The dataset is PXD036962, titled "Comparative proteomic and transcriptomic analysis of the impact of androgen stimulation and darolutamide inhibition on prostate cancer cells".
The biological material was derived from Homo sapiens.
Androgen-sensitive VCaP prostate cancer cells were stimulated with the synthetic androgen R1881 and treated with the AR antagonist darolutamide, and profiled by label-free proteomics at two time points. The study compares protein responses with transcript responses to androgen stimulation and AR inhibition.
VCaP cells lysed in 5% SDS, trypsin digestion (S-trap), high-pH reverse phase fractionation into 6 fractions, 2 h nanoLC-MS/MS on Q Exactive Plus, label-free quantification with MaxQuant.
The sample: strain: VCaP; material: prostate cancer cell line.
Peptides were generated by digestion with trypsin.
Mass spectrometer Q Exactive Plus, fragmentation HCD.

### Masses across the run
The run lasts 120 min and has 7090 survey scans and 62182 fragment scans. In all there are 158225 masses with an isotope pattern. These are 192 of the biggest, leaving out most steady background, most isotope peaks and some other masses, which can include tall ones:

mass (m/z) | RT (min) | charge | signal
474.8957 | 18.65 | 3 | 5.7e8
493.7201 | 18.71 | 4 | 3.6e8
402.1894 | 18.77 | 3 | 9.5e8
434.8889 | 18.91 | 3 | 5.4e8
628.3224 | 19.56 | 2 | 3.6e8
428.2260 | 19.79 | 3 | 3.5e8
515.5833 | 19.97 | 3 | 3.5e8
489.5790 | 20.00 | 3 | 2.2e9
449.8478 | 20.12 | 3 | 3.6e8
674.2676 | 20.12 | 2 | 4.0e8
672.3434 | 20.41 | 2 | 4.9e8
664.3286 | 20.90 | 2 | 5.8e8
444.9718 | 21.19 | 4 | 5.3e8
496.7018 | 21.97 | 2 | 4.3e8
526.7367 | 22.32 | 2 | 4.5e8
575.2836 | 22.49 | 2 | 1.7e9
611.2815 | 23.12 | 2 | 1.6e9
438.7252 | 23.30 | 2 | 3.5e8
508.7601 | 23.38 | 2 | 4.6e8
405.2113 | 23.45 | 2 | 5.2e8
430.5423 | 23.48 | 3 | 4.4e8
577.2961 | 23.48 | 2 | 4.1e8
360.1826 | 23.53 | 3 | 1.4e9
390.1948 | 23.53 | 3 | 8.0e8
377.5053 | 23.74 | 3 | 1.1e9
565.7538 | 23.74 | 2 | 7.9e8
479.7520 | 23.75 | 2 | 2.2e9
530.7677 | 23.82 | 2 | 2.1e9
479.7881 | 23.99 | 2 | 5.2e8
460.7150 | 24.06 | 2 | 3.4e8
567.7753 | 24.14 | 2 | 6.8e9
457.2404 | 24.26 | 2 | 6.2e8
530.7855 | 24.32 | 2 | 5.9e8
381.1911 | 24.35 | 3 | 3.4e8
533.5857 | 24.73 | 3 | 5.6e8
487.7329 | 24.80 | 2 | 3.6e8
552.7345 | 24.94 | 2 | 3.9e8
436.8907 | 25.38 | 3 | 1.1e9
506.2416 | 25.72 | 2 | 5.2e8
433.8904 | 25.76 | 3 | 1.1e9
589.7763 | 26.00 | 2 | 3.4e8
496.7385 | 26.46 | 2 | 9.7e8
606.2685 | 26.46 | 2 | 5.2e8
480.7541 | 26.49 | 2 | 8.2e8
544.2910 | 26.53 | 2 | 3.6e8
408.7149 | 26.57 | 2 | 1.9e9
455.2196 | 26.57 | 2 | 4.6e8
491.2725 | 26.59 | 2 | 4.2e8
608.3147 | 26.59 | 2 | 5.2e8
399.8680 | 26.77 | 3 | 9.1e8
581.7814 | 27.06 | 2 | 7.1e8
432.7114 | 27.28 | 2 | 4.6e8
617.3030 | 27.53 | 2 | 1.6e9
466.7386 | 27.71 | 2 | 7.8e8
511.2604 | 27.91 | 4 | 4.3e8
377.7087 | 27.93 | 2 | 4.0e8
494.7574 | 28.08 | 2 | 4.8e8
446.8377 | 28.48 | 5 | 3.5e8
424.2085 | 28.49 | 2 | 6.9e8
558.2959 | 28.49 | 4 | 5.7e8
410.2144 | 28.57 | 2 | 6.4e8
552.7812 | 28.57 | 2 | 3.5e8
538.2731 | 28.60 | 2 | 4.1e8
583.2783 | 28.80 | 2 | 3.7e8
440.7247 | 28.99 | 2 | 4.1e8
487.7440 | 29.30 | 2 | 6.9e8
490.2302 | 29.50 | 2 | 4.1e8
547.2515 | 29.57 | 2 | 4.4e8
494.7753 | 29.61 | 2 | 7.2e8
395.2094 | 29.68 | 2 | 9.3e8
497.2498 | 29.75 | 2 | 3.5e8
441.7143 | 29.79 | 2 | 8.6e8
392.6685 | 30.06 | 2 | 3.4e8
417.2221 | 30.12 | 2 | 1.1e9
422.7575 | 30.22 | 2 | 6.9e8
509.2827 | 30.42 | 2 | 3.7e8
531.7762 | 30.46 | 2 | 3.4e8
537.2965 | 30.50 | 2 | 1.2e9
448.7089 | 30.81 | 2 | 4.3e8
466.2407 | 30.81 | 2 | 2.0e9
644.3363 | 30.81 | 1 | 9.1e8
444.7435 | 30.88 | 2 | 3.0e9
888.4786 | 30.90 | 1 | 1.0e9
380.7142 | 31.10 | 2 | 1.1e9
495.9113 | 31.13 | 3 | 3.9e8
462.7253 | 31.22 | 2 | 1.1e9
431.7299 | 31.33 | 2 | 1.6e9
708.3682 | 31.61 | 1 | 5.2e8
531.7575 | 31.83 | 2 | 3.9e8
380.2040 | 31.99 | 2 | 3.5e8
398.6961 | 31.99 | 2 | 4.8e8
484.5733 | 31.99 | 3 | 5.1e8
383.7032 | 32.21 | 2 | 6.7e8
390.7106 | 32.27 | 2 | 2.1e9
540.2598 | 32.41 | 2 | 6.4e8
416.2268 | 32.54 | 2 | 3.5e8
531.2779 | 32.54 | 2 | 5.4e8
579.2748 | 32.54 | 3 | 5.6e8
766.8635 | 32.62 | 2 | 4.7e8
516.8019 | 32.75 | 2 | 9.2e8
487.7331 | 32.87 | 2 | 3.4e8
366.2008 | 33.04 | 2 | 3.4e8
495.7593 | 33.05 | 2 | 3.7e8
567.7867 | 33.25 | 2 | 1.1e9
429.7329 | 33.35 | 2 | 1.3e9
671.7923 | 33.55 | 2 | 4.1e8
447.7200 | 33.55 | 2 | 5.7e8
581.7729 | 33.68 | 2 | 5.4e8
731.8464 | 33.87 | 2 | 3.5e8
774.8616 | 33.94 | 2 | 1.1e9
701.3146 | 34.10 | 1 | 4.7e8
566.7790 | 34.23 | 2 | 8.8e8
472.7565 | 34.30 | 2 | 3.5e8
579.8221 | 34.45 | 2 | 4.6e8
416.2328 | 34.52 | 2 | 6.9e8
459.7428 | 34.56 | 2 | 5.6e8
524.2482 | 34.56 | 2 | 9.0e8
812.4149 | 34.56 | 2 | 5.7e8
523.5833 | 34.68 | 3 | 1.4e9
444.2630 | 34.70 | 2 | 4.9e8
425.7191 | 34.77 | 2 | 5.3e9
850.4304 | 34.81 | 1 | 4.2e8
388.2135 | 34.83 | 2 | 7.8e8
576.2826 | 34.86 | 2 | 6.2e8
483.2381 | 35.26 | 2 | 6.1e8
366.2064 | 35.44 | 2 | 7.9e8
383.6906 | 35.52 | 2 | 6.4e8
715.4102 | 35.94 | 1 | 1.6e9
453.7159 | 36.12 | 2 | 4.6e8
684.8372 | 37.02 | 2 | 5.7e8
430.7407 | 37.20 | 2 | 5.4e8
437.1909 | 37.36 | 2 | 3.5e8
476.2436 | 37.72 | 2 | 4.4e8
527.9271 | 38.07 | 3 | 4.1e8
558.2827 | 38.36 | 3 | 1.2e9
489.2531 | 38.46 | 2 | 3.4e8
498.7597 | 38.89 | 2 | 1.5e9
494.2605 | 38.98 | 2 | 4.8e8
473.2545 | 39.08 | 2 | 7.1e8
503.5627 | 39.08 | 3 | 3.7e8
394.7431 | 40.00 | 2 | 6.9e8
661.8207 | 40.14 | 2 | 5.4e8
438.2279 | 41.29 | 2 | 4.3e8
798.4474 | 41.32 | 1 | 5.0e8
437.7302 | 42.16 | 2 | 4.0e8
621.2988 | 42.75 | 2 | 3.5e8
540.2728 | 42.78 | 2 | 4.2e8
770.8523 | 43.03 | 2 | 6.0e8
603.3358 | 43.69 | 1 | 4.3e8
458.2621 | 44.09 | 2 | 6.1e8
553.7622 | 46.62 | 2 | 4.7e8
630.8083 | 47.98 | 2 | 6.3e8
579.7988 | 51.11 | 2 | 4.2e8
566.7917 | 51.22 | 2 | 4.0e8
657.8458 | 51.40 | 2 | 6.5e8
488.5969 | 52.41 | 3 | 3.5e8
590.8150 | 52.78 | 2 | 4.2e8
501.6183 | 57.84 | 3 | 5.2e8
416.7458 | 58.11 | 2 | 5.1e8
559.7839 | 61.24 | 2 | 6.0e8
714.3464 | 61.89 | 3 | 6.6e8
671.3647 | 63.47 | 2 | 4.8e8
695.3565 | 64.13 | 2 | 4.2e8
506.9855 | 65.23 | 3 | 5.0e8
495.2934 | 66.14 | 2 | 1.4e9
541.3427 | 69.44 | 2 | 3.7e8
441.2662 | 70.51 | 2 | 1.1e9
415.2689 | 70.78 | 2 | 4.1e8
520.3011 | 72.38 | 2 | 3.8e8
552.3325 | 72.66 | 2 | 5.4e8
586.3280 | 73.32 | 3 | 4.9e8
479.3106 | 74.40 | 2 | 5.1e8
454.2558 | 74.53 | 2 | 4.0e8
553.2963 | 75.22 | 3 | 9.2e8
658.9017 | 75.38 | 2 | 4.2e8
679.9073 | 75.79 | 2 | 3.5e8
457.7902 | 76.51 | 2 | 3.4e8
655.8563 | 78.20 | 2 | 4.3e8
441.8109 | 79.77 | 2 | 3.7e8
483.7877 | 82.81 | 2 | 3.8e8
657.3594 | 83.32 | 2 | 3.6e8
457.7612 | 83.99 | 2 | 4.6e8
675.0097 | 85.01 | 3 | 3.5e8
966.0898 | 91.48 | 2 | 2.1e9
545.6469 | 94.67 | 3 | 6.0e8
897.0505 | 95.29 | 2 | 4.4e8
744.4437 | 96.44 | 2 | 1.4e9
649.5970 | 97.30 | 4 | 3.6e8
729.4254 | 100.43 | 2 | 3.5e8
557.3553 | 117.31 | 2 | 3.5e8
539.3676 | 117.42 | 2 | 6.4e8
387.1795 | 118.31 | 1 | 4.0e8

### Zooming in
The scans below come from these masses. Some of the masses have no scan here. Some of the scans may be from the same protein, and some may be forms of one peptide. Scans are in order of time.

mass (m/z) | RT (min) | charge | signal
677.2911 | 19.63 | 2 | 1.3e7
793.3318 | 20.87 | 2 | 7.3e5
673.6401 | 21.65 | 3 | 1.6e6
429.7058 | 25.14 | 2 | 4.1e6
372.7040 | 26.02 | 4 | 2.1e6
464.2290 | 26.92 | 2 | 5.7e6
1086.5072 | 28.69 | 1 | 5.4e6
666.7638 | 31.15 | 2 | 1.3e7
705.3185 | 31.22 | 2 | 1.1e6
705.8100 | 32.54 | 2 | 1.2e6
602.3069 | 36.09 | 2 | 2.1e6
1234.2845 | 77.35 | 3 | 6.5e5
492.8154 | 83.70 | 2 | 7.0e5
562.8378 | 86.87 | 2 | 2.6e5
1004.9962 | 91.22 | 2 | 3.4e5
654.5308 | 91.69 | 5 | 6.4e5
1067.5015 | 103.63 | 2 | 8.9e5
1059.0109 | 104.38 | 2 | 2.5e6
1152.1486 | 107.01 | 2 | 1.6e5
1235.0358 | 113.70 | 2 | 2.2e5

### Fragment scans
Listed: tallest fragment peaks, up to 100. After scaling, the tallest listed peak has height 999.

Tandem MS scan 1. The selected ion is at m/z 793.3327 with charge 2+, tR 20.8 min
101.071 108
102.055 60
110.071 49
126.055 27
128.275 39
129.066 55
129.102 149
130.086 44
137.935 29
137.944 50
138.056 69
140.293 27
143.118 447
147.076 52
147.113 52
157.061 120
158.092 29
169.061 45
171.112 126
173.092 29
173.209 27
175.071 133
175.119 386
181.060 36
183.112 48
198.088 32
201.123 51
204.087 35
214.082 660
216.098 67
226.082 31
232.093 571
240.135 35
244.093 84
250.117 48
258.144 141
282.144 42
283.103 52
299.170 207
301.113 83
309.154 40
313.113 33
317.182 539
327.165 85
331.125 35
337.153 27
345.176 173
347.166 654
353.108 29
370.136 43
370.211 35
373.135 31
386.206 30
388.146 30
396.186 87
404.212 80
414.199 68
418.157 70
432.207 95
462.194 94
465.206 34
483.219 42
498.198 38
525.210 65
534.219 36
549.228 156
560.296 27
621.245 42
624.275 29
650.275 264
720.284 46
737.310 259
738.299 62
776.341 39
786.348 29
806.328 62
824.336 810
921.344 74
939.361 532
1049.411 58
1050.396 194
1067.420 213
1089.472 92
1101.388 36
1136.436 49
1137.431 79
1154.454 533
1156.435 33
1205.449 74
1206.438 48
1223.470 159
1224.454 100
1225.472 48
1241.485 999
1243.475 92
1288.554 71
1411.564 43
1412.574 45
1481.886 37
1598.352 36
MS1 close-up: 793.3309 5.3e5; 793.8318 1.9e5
Match: SSGISSQN(deam)SSTSDGDR - very high, 99%
Source protein: CDKN2A-interacting protein (CDKN2AIP, Q9NXV6)
Fragment annotation:
| m/z | ion |
|---|---|
| 101.07 | Q immonium |
| 143.12 | internal GI-CO |
| 147.08 | a2 |
| 157.06 | b2-H2O |
| 158.09 | y1-NH3 |
| 171.11 | internal GI |
| 175.07 | b2 |
| 175.12 | y1 |
| 183.11 | internal IS-H2O |
| 198.09 | internal SQ-H2O |
| 201.12 | internal IS |
| 214.08 | b3-H2O |
| 216.10 | internal SQ |
| 232.09 | b3 |
| 240.14 | internal SGI-H2O |
| 244.09 | internal QN(deam) |
| 258.14 | internal SGI |
| 313.11 | internal SQN(deam)-H2O |
| 317.18 | a4 |
| 327.17 | b4-H2O |
| 331.13 | internal SQN(deam) |
| 345.18 | b4 |
| 347.17 | y3 |
| 404.21 | a5 |
| 414.20 | b5-H2O |
| 418.16 | internal SSQN(deam) |
| 432.21 | b5 |
| 462.19 | y4 |
| 525.21 | y10-H2O²⁺ |
| 534.22 | y10²⁺ |
| 549.23 | y5 |
| 621.25 | y12²⁺ |
| 650.28 | y6 |
| 720.28 | y7-NH3 |
| 737.31 | y7 |
| 806.33 | y8-H2O |
| 824.34 | y8 |
| 921.34 | y9-H2O |
| 939.36 | y9 |
| 1049.41 | y10-H2O |
| 1050.40 | y10-NH3 |
| 1067.42 | y10 |
| 1136.44 | y11-H2O |
| 1137.43 | y11-NH3 |
| 1154.45 | y11 |
| 1223.47 | y12-H2O |
| 1224.45 | y12-NH3 |
| 1241.49 | y12 |
| 1411.56 | b15 |
| 1412.57 | b15 iso1 |

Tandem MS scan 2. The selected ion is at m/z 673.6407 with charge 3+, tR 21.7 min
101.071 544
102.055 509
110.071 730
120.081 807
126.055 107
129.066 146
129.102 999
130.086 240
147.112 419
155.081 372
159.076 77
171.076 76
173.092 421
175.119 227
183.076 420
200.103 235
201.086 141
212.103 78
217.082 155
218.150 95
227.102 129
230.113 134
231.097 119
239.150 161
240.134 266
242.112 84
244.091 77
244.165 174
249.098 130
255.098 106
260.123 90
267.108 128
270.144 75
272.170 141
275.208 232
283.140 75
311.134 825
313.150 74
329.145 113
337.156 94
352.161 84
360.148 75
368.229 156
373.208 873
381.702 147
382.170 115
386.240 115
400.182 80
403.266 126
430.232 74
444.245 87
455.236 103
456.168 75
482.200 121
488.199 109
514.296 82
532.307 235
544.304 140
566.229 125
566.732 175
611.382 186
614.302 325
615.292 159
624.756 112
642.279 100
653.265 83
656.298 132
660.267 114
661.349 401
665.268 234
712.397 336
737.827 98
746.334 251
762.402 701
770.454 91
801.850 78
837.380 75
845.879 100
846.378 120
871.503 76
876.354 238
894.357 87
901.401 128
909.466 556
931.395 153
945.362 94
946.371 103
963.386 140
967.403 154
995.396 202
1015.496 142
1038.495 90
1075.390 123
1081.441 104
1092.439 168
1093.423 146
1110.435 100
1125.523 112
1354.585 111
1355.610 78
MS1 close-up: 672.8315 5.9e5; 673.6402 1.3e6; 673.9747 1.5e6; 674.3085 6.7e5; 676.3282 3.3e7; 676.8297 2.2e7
Match: EAQAQHN(deam)NSEFTEEQKK - low, 55% / EAQAQHNN(deam)SEFTEEQKK - low, 40%
Source protein: Axin interactor, dorsalization-associated protein (AIDA, Q96BJ3)
Fragment annotation for the leading candidate:
| m/z | ion |
|---|---|
| 101.07 | Q immonium |
| 102.06 | a1 |
| 110.07 | H immonium |
| 120.08 | F immonium |
| 129.10 | y1-H2O |
| 130.09 | y1-NH3 |
| 147.11 | y1 |
| 173.09 | a2 |
| 183.08 | b2-H2O |
| 200.10 | internal AQ |
| 201.09 | b2 |
| 217.08 | internal SE |
| 231.10 | internal TE |
| 275.21 | y2 |
| 311.13 | b3-H2O |
| 329.15 | b3 |
| 381.70 | y6²⁺ |
| 382.17 | b4-H2O |
| 386.24 | y3-NH3 |
| 400.18 | b4 |
| 403.27 | y3 |
| 455.24 | y7²⁺ |
| 482.20 | b9-H2O²⁺ |
| 488.20 | internal TEEQ |
| 514.30 | y4-H2O |
| 532.31 | y4 |
| 661.35 | y5 |
| 737.83 | y12-NH3²⁺ |
| 746.33 | y12²⁺ |
| 762.40 | y6 |
| 801.85 | y13-NH3²⁺ |
| 837.38 | y14-NH3²⁺ |
| 845.88 | y14²⁺ |
| 846.38 | y14²⁺ iso1 |
| 876.35 | b8-H2O |
| 894.36 | b8 |
| 901.40 | y15-NH3²⁺ |
| 909.47 | y7 |
| 963.39 | b9-H2O |
| 1038.50 | y8 |
| 1092.44 | b10-H2O |
| 1093.42 | b10-NH3 |
| 1110.44 | b10 |
| 1125.52 | y9 |

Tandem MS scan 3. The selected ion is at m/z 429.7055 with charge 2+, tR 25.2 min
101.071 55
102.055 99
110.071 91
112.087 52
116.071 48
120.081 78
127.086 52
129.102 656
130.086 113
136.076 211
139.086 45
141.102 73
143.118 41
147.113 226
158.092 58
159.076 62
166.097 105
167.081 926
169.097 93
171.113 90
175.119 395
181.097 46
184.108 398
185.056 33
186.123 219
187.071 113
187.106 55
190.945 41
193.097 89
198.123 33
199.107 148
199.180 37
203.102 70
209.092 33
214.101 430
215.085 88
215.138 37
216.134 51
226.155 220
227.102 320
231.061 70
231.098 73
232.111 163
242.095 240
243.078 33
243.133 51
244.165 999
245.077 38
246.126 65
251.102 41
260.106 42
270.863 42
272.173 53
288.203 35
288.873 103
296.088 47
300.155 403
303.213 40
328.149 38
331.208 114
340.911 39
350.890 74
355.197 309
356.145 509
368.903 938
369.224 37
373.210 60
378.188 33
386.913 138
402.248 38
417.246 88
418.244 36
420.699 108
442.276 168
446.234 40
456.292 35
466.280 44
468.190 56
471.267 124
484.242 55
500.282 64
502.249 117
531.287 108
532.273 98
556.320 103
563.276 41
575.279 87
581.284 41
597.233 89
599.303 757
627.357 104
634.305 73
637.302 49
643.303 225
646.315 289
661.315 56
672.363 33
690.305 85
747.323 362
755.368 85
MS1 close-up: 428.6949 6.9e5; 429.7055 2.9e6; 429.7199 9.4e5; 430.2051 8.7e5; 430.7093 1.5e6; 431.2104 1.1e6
Match: QMPEEPK - very high, 99%
Source protein: SEC23-interacting protein (SEC23IP, Q9Y6Y8)
Fragment annotation:
| m/z | ion |
|---|---|
| 101.07 | a1 |
| 102.06 | E immonium |
| 129.10 | y1-H2O |
| 130.09 | y1-NH3 |
| 147.11 | y1 |
| 226.16 | y2-H2O |
| 232.11 | a2 |
| 242.10 | b2-H2O |
| 243.08 | b2-NH3 |
| 244.17 | y2 |
| 260.11 | b2 |
| 300.16 | y5²⁺ |
| 355.20 | y3-H2O |
| 356.15 | internal PEE |
| 373.21 | y3 |
| 420.70 | parent-H2O²⁺ |
| 468.19 | b4-H2O |
| 484.24 | y4-H2O |
| 502.25 | y4 |
| 597.23 | b5-H2O |
| 599.30 | y5 |

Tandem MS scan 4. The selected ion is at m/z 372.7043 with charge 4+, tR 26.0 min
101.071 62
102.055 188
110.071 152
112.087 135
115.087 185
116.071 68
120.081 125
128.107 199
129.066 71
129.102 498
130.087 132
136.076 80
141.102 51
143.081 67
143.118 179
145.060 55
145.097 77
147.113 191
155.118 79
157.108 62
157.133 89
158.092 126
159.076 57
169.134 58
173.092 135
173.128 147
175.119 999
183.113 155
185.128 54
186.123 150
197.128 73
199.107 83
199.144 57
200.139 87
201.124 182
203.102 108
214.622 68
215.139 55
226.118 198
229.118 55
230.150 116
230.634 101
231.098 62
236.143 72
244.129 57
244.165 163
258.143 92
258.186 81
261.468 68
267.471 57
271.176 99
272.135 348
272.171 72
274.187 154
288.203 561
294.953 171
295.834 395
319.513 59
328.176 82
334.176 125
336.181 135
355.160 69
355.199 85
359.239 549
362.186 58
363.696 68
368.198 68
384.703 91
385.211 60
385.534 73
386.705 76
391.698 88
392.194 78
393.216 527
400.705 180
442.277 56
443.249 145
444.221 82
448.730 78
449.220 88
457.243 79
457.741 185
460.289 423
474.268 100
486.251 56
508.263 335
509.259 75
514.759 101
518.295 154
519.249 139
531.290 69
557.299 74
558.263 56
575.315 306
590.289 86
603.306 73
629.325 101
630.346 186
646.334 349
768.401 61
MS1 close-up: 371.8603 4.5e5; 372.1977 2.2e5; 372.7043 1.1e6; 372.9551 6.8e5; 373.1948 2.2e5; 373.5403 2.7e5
Match: VEELSLELSEALR - high, 90%
Source protein: Polyamine-modulated factor 1-binding protein 1 (PMFBP1, Q8TBY8)
Fragment annotation:
| m/z | ion |
|---|---|
| 102.06 | E immonium |
| 112.09 | R-NH3 immonium |
| 157.11 | y1-H2O |
| 158.09 | y1-NH3 |
| 175.12 | y1 |
| 201.12 | a2 |
| 229.12 | b2 |
| 271.18 | y2-NH3 |
| 288.20 | y2 |
| 359.24 | y3 |
| 368.20 | parent-H2O⁴⁺ |
| 443.25 | internal ELSL |
| 557.30 | y5-H2O |
| 575.32 | y5 |
| 630.35 | y11²⁺ |

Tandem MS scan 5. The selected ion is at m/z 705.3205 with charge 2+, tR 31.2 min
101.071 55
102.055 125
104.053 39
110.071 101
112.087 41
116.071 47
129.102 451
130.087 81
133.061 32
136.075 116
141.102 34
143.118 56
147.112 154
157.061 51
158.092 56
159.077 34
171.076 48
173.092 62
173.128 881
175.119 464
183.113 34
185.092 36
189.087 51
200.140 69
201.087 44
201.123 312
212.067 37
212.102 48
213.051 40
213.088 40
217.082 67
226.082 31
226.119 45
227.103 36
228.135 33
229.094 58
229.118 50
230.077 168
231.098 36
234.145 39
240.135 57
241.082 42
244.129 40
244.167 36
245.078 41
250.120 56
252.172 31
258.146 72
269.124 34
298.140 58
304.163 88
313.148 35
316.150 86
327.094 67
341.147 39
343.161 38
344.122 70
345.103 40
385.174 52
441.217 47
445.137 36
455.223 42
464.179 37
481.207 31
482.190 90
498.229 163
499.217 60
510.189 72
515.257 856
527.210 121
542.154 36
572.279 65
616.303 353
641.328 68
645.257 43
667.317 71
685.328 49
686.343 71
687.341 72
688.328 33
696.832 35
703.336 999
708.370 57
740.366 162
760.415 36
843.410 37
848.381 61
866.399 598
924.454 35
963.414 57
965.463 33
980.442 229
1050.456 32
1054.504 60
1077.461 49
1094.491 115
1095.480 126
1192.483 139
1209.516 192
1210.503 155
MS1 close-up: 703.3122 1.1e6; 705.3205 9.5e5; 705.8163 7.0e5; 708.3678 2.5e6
Match: SLDNNYSTPNER - very high, 99%
Source protein: Catenin delta-1 (CTNND1, O60716)
Fragment annotation:
| m/z | ion |
|---|---|
| 102.06 | E immonium |
| 112.09 | R-NH3 immonium |
| 136.08 | Y immonium |
| 158.09 | y1-NH3 |
| 171.08 | internal ST-H2O |
| 173.13 | a2 |
| 175.12 | y1 |
| 183.11 | b2-H2O |
| 189.09 | internal ST |
| 201.12 | b2 |
| 212.10 | internal PN |
| 229.09 | internal NN |
| 229.12 | internal LD |
| 230.08 | internal DN |
| 298.14 | b3-H2O |
| 304.16 | y2 |
| 313.15 | internal TPN |
| 316.15 | b3 |
| 341.15 | internal PNE |
| 343.16 | internal LDN |
| 344.12 | internal DNN |
| 498.23 | y4-NH3 |
| 515.26 | y4 |
| 527.21 | b5-NH3 |
| 616.30 | y5 |
| 685.33 | y6-H2O |
| 703.34 | y6 |
| 848.38 | y7-H2O |
| 866.40 | y7 |
| 963.41 | y8-NH3 |
| 980.44 | y8 |
| 1077.46 | y9-NH3 |
| 1094.49 | y9 |
| 1192.48 | y10-NH3 |
| 1209.52 | y10 |

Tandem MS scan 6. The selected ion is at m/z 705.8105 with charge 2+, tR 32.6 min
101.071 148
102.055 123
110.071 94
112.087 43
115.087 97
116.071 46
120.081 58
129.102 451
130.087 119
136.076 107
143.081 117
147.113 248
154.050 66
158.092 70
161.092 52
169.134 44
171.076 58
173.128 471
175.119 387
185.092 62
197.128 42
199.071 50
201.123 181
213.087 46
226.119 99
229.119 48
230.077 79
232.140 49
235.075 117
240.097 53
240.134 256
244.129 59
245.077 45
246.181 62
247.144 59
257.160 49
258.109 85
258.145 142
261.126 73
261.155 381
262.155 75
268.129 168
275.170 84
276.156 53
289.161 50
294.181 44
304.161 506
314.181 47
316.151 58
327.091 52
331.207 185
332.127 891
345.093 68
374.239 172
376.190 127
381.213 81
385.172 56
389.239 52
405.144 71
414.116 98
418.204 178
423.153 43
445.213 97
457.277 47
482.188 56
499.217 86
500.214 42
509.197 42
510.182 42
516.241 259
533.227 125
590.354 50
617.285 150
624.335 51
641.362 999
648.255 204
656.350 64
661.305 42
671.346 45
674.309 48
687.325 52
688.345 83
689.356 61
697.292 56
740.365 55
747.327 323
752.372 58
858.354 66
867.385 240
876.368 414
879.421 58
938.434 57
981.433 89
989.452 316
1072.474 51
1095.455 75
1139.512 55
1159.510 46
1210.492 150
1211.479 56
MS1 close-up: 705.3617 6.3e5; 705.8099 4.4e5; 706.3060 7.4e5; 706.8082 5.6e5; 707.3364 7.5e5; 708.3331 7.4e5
Compared with scan 5, the neutral mass is about 0.98 Da heavier. Recurring here: that scan's b2, b3, y1 and y2. Moved by the same mass: scan 5's y4 to 516.24, y5 to 617.29, y7 to 867.39, y8 to 981.43, y10 to 1210.49.
Match: SLDNNYSTPN(deam)ER - very high, 98%
Source protein: Catenin delta-1 (CTNND1, O60716)
Fragment annotation:
| m/z | ion |
|---|---|
| 102.06 | E immonium |
| 112.09 | R-NH3 immonium |
| 136.08 | Y immonium |
| 158.09 | y1-NH3 |
| 173.13 | a2 |
| 175.12 | y1 |
| 201.12 | b2 |
| 304.16 | y2 |
| 316.15 | b3 |
| 499.22 | y4-NH3 |
| 516.24 | y4 |
| 617.29 | y5 |
| 697.29 | parent-NH3²⁺ |
| 867.39 | y7 |
| 981.43 | y8 |
| 1210.49 | y10 |

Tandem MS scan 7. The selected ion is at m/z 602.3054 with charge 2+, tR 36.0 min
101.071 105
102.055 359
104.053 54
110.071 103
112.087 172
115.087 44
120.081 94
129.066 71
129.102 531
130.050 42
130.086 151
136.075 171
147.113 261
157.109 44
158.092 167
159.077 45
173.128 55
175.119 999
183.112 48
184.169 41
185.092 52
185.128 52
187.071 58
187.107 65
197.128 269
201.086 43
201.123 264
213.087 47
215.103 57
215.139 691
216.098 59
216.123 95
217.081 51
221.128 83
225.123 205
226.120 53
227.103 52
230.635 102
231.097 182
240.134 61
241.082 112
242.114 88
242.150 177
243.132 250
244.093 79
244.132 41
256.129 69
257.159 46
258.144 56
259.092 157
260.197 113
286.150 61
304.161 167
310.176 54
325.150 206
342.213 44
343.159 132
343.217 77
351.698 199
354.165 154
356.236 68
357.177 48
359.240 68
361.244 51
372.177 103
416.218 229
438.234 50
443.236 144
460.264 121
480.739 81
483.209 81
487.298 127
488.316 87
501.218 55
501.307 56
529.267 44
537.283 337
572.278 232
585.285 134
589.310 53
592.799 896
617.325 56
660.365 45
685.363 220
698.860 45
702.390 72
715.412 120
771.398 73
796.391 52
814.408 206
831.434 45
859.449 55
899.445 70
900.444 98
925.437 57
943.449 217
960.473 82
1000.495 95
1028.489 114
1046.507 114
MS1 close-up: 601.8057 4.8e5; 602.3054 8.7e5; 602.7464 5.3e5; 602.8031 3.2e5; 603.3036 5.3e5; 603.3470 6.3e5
Match: no reliable match

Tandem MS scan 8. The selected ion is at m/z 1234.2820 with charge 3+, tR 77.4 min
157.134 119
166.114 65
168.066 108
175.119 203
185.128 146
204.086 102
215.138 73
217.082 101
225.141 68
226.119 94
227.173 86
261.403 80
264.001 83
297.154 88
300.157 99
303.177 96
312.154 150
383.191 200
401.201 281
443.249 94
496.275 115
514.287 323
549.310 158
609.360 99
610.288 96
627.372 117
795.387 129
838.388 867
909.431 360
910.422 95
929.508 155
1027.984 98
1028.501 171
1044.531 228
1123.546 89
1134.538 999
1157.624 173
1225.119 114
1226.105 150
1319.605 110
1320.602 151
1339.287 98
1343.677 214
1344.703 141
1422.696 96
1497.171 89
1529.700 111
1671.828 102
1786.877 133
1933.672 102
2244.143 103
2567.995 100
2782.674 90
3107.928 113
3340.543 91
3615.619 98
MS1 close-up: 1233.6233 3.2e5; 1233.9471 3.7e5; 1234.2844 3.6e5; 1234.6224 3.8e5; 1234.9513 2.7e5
Match: ALDTLIQSGPALSHLVSQTTAQM(ox)GQPQAPMGSYQR with an M+2 precursor - moderate, 65% / ALDTLIQSGPALSHLVSQTTAQM(ox)GQ(deam)PQAPMGSYQR with an M+1 precursor - very low, 20%
Source protein: Nuclear receptor coactivator 5 (NCOA5, Q9HCD5), if the peptide is right
Fragment annotation for the leading candidate:
| m/z | ion |
|---|---|
| 157.13 | a2 |
| 175.12 | y1 |
| 185.13 | b2 |
| 215.14 | internal TL |
| 217.08 | internal DT |
| 226.12 | internal QP |
| 297.15 | internal PQA |
| 300.16 | b3 |
| 303.18 | y2 |
| 383.19 | b4-H2O |
| 401.20 | b4 |
| 443.25 | internal LDTL |
| 496.28 | b5-H2O |
| 514.29 | b5 |
| 609.36 | b6-H2O |
| 610.29 | y5 |
| 627.37 | b6 |
| 838.39 | y7 |
| 909.43 | y8 |
| 1134.54 | y10 |
| 1319.61 | y12 |
| 1320.60 | y12 iso1 |

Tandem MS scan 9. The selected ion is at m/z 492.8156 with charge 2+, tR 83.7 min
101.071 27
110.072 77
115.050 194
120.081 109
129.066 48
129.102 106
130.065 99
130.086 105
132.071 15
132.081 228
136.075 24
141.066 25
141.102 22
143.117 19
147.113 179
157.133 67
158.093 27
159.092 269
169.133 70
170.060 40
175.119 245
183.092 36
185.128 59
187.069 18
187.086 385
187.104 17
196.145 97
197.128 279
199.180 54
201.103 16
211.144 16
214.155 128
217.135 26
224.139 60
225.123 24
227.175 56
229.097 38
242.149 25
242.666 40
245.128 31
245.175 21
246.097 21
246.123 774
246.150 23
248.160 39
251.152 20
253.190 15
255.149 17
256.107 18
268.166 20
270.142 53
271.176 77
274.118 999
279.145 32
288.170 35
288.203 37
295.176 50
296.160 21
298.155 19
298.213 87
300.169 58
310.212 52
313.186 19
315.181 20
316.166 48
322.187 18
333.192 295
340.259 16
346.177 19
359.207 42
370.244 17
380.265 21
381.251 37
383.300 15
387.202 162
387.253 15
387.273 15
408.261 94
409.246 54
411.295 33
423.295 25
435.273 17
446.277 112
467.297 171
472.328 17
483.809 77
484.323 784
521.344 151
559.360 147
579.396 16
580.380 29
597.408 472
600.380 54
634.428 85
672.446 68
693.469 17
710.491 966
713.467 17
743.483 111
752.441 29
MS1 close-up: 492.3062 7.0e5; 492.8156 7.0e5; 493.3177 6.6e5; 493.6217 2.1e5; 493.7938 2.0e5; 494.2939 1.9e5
Match: QLALLLWK - very high, 99%
Source protein: Phospholipid-transporting ATPase ABCA3 (ABCA3, Q99758)
Fragment annotation:
| m/z | ion |
|---|---|
| 101.07 | a1 |
| 129.10 | y1-H2O |
| 130.09 | y1-NH3 |
| 147.11 | y1 |
| 159.09 | W immonium |
| 214.16 | a2 |
| 224.14 | b2-H2O |
| 225.12 | b2-NH3 |
| 242.15 | b2 |
| 295.18 | b3-H2O |
| 296.16 | b3-NH3 |
| 298.21 | internal LAL |
| 313.19 | b3 |
| 315.18 | y2-H2O |
| 316.17 | y2-NH3 |
| 333.19 | y2 |
| 340.26 | internal LLL |
| 408.26 | b4-H2O |
| 409.25 | b4-NH3 |
| 411.30 | internal LALL |
| 446.28 | y3 |
| 483.81 | parent-H2O²⁺ |
| 521.34 | b5-H2O |
| 559.36 | y4 |
| 634.43 | b6-H2O |
| 672.45 | y5 |
| 743.48 | y6 |

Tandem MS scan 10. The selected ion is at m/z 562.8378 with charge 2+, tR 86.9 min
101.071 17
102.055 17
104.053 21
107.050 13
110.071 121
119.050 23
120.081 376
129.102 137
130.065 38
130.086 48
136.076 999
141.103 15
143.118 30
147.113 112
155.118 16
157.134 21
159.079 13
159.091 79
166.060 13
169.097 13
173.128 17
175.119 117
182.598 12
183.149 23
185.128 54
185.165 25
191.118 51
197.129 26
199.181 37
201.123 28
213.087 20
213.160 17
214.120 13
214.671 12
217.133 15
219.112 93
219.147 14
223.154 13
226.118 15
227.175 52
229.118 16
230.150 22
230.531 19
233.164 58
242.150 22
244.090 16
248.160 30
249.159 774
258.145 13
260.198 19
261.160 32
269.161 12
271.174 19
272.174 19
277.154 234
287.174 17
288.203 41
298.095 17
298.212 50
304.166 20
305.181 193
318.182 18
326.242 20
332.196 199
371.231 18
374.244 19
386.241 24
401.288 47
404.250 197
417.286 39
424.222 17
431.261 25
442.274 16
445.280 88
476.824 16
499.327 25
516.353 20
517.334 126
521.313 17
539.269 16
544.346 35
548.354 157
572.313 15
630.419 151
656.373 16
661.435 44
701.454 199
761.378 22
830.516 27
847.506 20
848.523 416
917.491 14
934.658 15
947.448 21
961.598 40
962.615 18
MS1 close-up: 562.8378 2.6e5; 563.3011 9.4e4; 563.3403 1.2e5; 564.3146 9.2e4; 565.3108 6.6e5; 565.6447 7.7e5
Match: YLFALLVGTK - very high, 99%
Source protein: Ubiquitin carboxyl-terminal hydrolase 25 (USP25, Q9UHP3)
Fragment annotation:
| m/z | ion |
|---|---|
| 120.08 | F immonium |
| 129.10 | y1-H2O |
| 130.09 | y1-NH3 |
| 136.08 | Y immonium |
| 147.11 | y1 |
| 157.13 | internal AL-CO |
| 185.13 | internal AL |
| 185.17 | internal LV-CO |
| 191.12 | internal FA-CO |
| 199.18 | internal LL-CO |
| 213.16 | internal LV |
| 219.11 | internal FA |
| 227.18 | internal LL |
| 230.15 | y2-H2O |
| 233.16 | internal LF-CO |
| 248.16 | y2 |
| 249.16 | a2 |
| 258.15 | internal VGT |
| 261.16 | internal LF |
| 277.15 | b2 |
| 287.17 | y3-H2O |
| 298.21 | internal ALL |
| 305.18 | y3 |
| 326.24 | internal LLV |
| 332.20 | internal LFA |
| 371.23 | internal LVGT |
| 386.24 | y4-H2O |
| 404.25 | y4 |
| 424.22 | b3 |
| 445.28 | internal LFAL |
| 499.33 | y5-H2O |
| 517.33 | y5 |
| 630.42 | y6 |
| 701.45 | y7 |
| 830.52 | y8-H2O |
| 848.52 | y8 |
| 961.60 | y9 |

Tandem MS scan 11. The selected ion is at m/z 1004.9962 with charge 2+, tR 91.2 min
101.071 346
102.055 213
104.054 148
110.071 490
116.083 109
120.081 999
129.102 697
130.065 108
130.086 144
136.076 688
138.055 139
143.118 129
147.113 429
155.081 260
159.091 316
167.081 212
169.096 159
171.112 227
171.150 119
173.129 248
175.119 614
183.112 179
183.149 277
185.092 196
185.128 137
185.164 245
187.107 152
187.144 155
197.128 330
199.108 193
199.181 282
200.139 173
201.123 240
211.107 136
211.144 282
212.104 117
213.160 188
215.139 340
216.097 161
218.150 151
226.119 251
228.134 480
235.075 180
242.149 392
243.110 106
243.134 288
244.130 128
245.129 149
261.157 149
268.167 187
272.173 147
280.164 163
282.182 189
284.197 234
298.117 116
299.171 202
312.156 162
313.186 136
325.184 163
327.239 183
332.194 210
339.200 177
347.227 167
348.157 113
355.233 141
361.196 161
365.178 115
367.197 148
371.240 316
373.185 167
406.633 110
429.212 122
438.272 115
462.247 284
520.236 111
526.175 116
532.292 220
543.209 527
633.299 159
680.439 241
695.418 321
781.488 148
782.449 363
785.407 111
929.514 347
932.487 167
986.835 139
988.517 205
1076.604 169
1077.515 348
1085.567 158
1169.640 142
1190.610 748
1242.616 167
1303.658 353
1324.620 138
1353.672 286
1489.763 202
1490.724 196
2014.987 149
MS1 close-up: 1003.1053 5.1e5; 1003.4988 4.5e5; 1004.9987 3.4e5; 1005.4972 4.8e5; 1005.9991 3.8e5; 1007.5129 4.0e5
Match: TASM(ox)LWLLQQEMVTWR - high, 90%
Source protein: Nuclear pore complex protein Nup107 (NUP107, P57740)
Fragment annotation:
| m/z | ion |
|---|---|
| 101.07 | Q immonium |
| 102.06 | E immonium |
| 104.05 | M immonium |
| 155.08 | b2-H2O |
| 159.09 | W immonium |
| 175.12 | y1 |
| 361.20 | y2 |
| 462.25 | y3 |
| 520.24 | b5 |
| 932.49 | b8 |
| 1077.52 | y8 |
| 1190.61 | y9 |
| 1303.66 | y10 |
| 1489.76 | y11 |

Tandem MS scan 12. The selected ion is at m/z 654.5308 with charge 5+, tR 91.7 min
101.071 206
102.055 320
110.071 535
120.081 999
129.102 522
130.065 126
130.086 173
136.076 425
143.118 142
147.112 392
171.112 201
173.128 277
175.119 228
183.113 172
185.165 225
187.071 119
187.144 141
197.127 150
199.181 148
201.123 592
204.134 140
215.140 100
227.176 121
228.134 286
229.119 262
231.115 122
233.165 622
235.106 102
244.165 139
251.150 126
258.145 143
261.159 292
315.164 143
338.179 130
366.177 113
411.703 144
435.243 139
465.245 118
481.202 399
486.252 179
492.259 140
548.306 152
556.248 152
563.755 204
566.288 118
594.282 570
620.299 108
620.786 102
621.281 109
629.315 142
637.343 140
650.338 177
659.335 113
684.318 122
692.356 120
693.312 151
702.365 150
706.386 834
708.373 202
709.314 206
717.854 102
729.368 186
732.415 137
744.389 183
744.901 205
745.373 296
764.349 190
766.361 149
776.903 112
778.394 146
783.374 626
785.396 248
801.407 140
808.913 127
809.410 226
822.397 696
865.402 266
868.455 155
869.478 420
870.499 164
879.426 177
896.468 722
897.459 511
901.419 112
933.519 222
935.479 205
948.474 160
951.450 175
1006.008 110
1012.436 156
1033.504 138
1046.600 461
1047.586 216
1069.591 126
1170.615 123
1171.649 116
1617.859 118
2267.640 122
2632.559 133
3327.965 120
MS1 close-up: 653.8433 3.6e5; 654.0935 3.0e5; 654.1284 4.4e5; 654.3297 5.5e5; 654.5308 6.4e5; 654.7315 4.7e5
Match: LDHDIIDLEQTATHLQLALNFTAHM(ox)AYR with an M+2 precursor - moderate, 70% / LDHDIIDLEQTATHLQ(deam)LALNFTAHM(ox)AYR with an M+1 precursor - very low, 15% / LDHDIIDLEQ(deam)TATHLQLALNFTAHM(ox)AYR with an M+1 precursor - very low, 10%
Source protein: Small ribosomal subunit protein uS2m (MRPS2, Q9Y399)
Fragment annotation for the leading candidate:
| m/z | ion |
|---|---|
| 101.07 | Q immonium |
| 102.06 | E immonium |
| 110.07 | H immonium |
| 120.08 | F immonium |
| 136.08 | Y immonium |
| 175.12 | y1 |
| 201.12 | a2 |
| 229.12 | b2 |
| 338.18 | y2 |
| 366.18 | b3 |
| 411.70 | b7²⁺ |
| 481.20 | b4 |
| 556.25 | y4 |
| 563.76 | y9²⁺ |
| 566.29 | a5 |
| 594.28 | b5 |
| 620.30 | y10²⁺ |
| 629.32 | y5-CH4SO |
| 692.36 | y18³⁺ |
| 693.31 | y5 |
| 764.35 | y6 |
| 801.41 | b21³⁺ |
| 822.40 | b7 |
| 865.40 | y7 |
| 935.48 | b8 |
| 1006.01 | b18-NH3²⁺ |

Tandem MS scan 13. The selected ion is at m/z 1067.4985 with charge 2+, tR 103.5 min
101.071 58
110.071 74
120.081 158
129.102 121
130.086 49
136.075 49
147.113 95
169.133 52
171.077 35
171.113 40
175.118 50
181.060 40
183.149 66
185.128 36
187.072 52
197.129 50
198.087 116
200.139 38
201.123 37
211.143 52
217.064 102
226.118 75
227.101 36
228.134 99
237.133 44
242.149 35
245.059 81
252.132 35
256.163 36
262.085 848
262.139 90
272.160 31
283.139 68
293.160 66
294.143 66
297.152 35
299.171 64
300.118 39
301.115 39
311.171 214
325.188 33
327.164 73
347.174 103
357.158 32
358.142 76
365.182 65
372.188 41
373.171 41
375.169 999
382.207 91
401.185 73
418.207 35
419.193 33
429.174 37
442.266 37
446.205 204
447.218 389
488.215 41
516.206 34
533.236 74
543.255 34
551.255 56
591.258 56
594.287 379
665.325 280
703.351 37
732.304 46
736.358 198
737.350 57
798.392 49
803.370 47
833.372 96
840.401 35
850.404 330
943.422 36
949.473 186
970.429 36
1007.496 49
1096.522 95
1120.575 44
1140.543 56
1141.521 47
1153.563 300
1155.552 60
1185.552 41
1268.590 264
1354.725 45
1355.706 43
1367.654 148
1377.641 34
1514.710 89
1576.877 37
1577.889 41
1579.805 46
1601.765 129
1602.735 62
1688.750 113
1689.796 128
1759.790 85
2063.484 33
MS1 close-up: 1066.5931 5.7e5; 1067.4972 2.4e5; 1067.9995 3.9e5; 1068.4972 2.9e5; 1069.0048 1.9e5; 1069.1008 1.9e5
Match: M(ox)NLASSFVN(deam)GFVNAAFGQDK - very high, 99%
Source protein: 26S proteasome non-ATPase regulatory subunit 2 (PSMD2, Q13200)
Fragment annotation:
| m/z | ion |
|---|---|
| 101.07 | Q immonium |
| 120.08 | F immonium |
| 129.10 | y1-H2O |
| 130.09 | y1-NH3 |
| 147.11 | y1 |
| 185.13 | internal LA |
| 198.09 | b2-CH4SO |
| 200.14 | internal NL-CO |
| 228.13 | internal NL |
| 245.06 | b2-NH3 |
| 262.09 | b2 |
| 262.14 | y2 |
| 272.16 | internal LAS |
| 299.17 | internal NLA |
| 301.12 | internal GQD |
| 311.17 | b3-CH4SO |
| 347.17 | a3 |
| 357.16 | b3-H2O |
| 358.14 | b3-NH3 |
| 372.19 | y3-H2O |
| 373.17 | y3-NH3 |
| 375.17 | b3 |
| 382.21 | b4-CH4SO |
| 418.21 | internal GFVN |
| 419.19 | internal FVN(deam)G |
| 429.17 | b4-NH3 |
| 446.21 | b4 |
| 447.22 | y4 |
| 516.21 | b5-NH3 |
| 533.24 | b5 |
| 594.29 | y5 |
| 665.33 | y6 |
| 736.36 | y7 |
| 833.37 | y8-NH3 |
| 850.40 | y8 |
| 949.47 | y9 |
| 1153.56 | y11 |
| 1268.59 | y12 |
| 1367.65 | y13 |
| 1601.77 | y15 |

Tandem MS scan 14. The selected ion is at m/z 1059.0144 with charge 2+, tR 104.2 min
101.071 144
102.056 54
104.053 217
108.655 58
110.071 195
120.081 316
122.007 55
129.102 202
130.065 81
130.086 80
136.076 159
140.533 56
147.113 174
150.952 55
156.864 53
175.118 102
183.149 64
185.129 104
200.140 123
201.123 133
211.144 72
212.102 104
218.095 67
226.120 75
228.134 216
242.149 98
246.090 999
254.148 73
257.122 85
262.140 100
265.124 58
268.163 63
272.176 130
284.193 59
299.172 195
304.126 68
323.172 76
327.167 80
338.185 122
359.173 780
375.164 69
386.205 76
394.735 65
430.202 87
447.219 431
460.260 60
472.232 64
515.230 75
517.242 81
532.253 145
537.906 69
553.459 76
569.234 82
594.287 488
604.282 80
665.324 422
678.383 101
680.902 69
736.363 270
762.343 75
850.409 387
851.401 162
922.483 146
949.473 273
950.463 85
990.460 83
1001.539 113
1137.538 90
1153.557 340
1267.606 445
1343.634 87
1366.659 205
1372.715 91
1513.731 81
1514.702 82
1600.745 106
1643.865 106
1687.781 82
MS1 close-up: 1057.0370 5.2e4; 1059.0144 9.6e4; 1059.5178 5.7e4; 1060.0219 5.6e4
Compared with scan 13, the neutral mass is about 16.97 Da lighter. Recurring here: that scan's y1, y2, y4, y5, y6, y7, y9 and y11.
Match: MNLASSFVNGFVNAAFGQDK - very high, 99%
Source protein: 26S proteasome non-ATPase regulatory subunit 2 (PSMD2, Q13200)
Fragment annotation:
| m/z | ion |
|---|---|
| 101.07 | Q immonium |
| 104.05 | M immonium |
| 120.08 | F immonium |
| 129.10 | y1-H2O |
| 130.09 | y1-NH3 |
| 147.11 | y1 |
| 185.13 | internal LA |
| 200.14 | internal NL-CO |
| 218.10 | a2 |
| 228.13 | internal NL |
| 246.09 | b2 |
| 257.12 | internal NAA |
| 262.14 | y2 |
| 299.17 | internal NLA |
| 359.17 | b3 |
| 386.21 | internal NLAS |
| 447.22 | y4 |
| 517.24 | b5 |
| 594.29 | y5 |
| 604.28 | b6 |
| 665.32 | y6 |
| 736.36 | y7 |
| 850.41 | b8 |
| 949.47 | y9 |
| 1153.56 | y11 |
| 1267.61 | b12 |
| 1366.66 | y13 |
| 1513.73 | y14 |
| 1600.75 | y15 |
| 1687.78 | y16 |

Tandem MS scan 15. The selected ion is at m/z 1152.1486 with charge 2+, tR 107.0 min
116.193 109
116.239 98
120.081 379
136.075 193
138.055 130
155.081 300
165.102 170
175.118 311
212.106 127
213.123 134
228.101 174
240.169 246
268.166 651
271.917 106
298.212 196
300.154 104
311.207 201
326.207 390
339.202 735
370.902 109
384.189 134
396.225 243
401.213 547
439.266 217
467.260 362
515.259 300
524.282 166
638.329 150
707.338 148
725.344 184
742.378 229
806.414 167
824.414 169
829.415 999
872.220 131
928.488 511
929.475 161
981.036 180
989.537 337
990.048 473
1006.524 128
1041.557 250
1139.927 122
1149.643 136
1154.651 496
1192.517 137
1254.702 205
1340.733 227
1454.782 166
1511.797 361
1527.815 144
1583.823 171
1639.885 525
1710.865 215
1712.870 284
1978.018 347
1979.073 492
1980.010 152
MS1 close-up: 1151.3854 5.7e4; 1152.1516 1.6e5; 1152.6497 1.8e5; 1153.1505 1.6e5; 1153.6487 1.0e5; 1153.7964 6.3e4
Match: (fo)-IAIPGLAGAGNSVLLVSNLNPER - moderate, 80%
Source protein: Polypyrimidine tract-binding protein 1 (PTBP1, P26599), if the peptide is right
Fragment annotation:
| m/z | ion |
|---|---|
| 155.08 | internal PG |
| 175.12 | y1 |
| 213.12 | b2 |
| 268.17 | internal IPG |
| 298.21 | a3 |
| 326.21 | b3 |
| 339.20 | internal AIPG |
| 384.19 | y3-NH3 |
| 396.23 | internal PGLAG |
| 401.21 | y3 |
| 467.26 | internal PGLAGA |
| 515.26 | y4 |
| 725.34 | y6-NH3 |
| 742.38 | y6 |
| 829.42 | y7 |
| 928.49 | y8 |
| 981.04 | y20-NH3²⁺ |
| 989.54 | y20²⁺ |
| 1041.56 | y9 |
| 1149.64 | b13 |
| 1154.65 | y10 |
| 1340.73 | y12 |
| 1454.78 | y13 |
| 1511.80 | y14 |
| 1639.89 | y16 |

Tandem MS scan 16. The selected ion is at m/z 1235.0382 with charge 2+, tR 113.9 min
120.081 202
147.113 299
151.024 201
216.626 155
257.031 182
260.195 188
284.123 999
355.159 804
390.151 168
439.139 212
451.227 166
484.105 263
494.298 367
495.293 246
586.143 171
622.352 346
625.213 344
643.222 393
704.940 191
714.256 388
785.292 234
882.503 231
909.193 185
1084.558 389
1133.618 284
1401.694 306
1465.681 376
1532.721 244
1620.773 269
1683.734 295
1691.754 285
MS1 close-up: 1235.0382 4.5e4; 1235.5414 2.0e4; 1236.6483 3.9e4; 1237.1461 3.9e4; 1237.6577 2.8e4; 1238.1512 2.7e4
Match: EDDPGEAASMSM(ox)FSDFLQSFLK with an M+1 precursor - moderate, 80% / EDDPGEAASM(ox)SMFSDFLQSFLK with an M+1 precursor - very low, 10%
Source protein: Nuclear pore complex protein Nup107 (NUP107, P57740)
Fragment annotation for the leading candidate:
| m/z | ion |
|---|---|
| 120.08 | F immonium |
| 147.11 | y1 |
| 260.20 | y2 |
| 284.12 | internal PGE |
| 355.16 | internal PGEA |
| 439.14 | b4-H2O |
| 494.30 | y4 |
| 622.35 | y5 |
| 625.21 | b6-H2O |
| 643.22 | b6 |
| 714.26 | b7 |
| 785.29 | b8 |
| 882.50 | y7 |
| 1084.56 | y9 |
| 1401.69 | y12-CH4SO |
| 1465.68 | y12 |

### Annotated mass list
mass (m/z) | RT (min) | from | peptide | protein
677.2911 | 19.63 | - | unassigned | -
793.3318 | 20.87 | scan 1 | SSGISSQN(deam)SSTSDGDR | CDKN2AIP
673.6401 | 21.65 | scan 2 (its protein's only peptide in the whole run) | EAQAQHN(deam)NSEFTEEQKK (site uncertain) | AIDA (rests on one peptide)
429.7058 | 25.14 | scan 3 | QMPEEPK | SEC23IP
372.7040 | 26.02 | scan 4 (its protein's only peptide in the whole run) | VEELSLELSEALR | PMFBP1 (rests on one peptide)
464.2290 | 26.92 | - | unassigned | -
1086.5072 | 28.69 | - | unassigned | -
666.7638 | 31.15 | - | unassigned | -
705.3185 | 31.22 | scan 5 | SLDNNYSTPNER | CTNND1
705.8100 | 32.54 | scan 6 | SLDNNYSTPN(deam)ER | CTNND1
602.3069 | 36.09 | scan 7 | unassigned | -
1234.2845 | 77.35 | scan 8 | ALDTLIQSGPALSHLVSQTTAQM(ox)GQPQAPMGSYQR with an M+2 precursor (uncertain) | NCOA5, if the peptide is right
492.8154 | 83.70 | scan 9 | QLALLLWK | ABCA3
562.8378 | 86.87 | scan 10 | YLFALLVGTK | USP25
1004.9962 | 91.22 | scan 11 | TASM(ox)LWLLQQEMVTWR | NUP107
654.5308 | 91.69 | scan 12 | LDHDIIDLEQTATHLQLALNFTAHM(ox)AYR with an M+2 precursor (uncertain) | MRPS2
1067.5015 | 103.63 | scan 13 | M(ox)NLASSFVN(deam)GFVNAAFGQDK | PSMD2
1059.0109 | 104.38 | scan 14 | MNLASSFVNGFVNAAFGQDK | PSMD2
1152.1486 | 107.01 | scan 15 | (fo)-IAIPGLAGAGNSVLLVSNLNPER (uncertain) | PTBP1, if the peptide is right
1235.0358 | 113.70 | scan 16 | EDDPGEAASMSM(ox)FSDFLQSFLK with an M+1 precursor (site uncertain) | NUP107

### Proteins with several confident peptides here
- Scans 11 and 16: 2 peptides of Nuclear pore complex protein Nup107 (NUP107, P57740). These scans cover residues 143-164 and 205-220 of its 925 residues.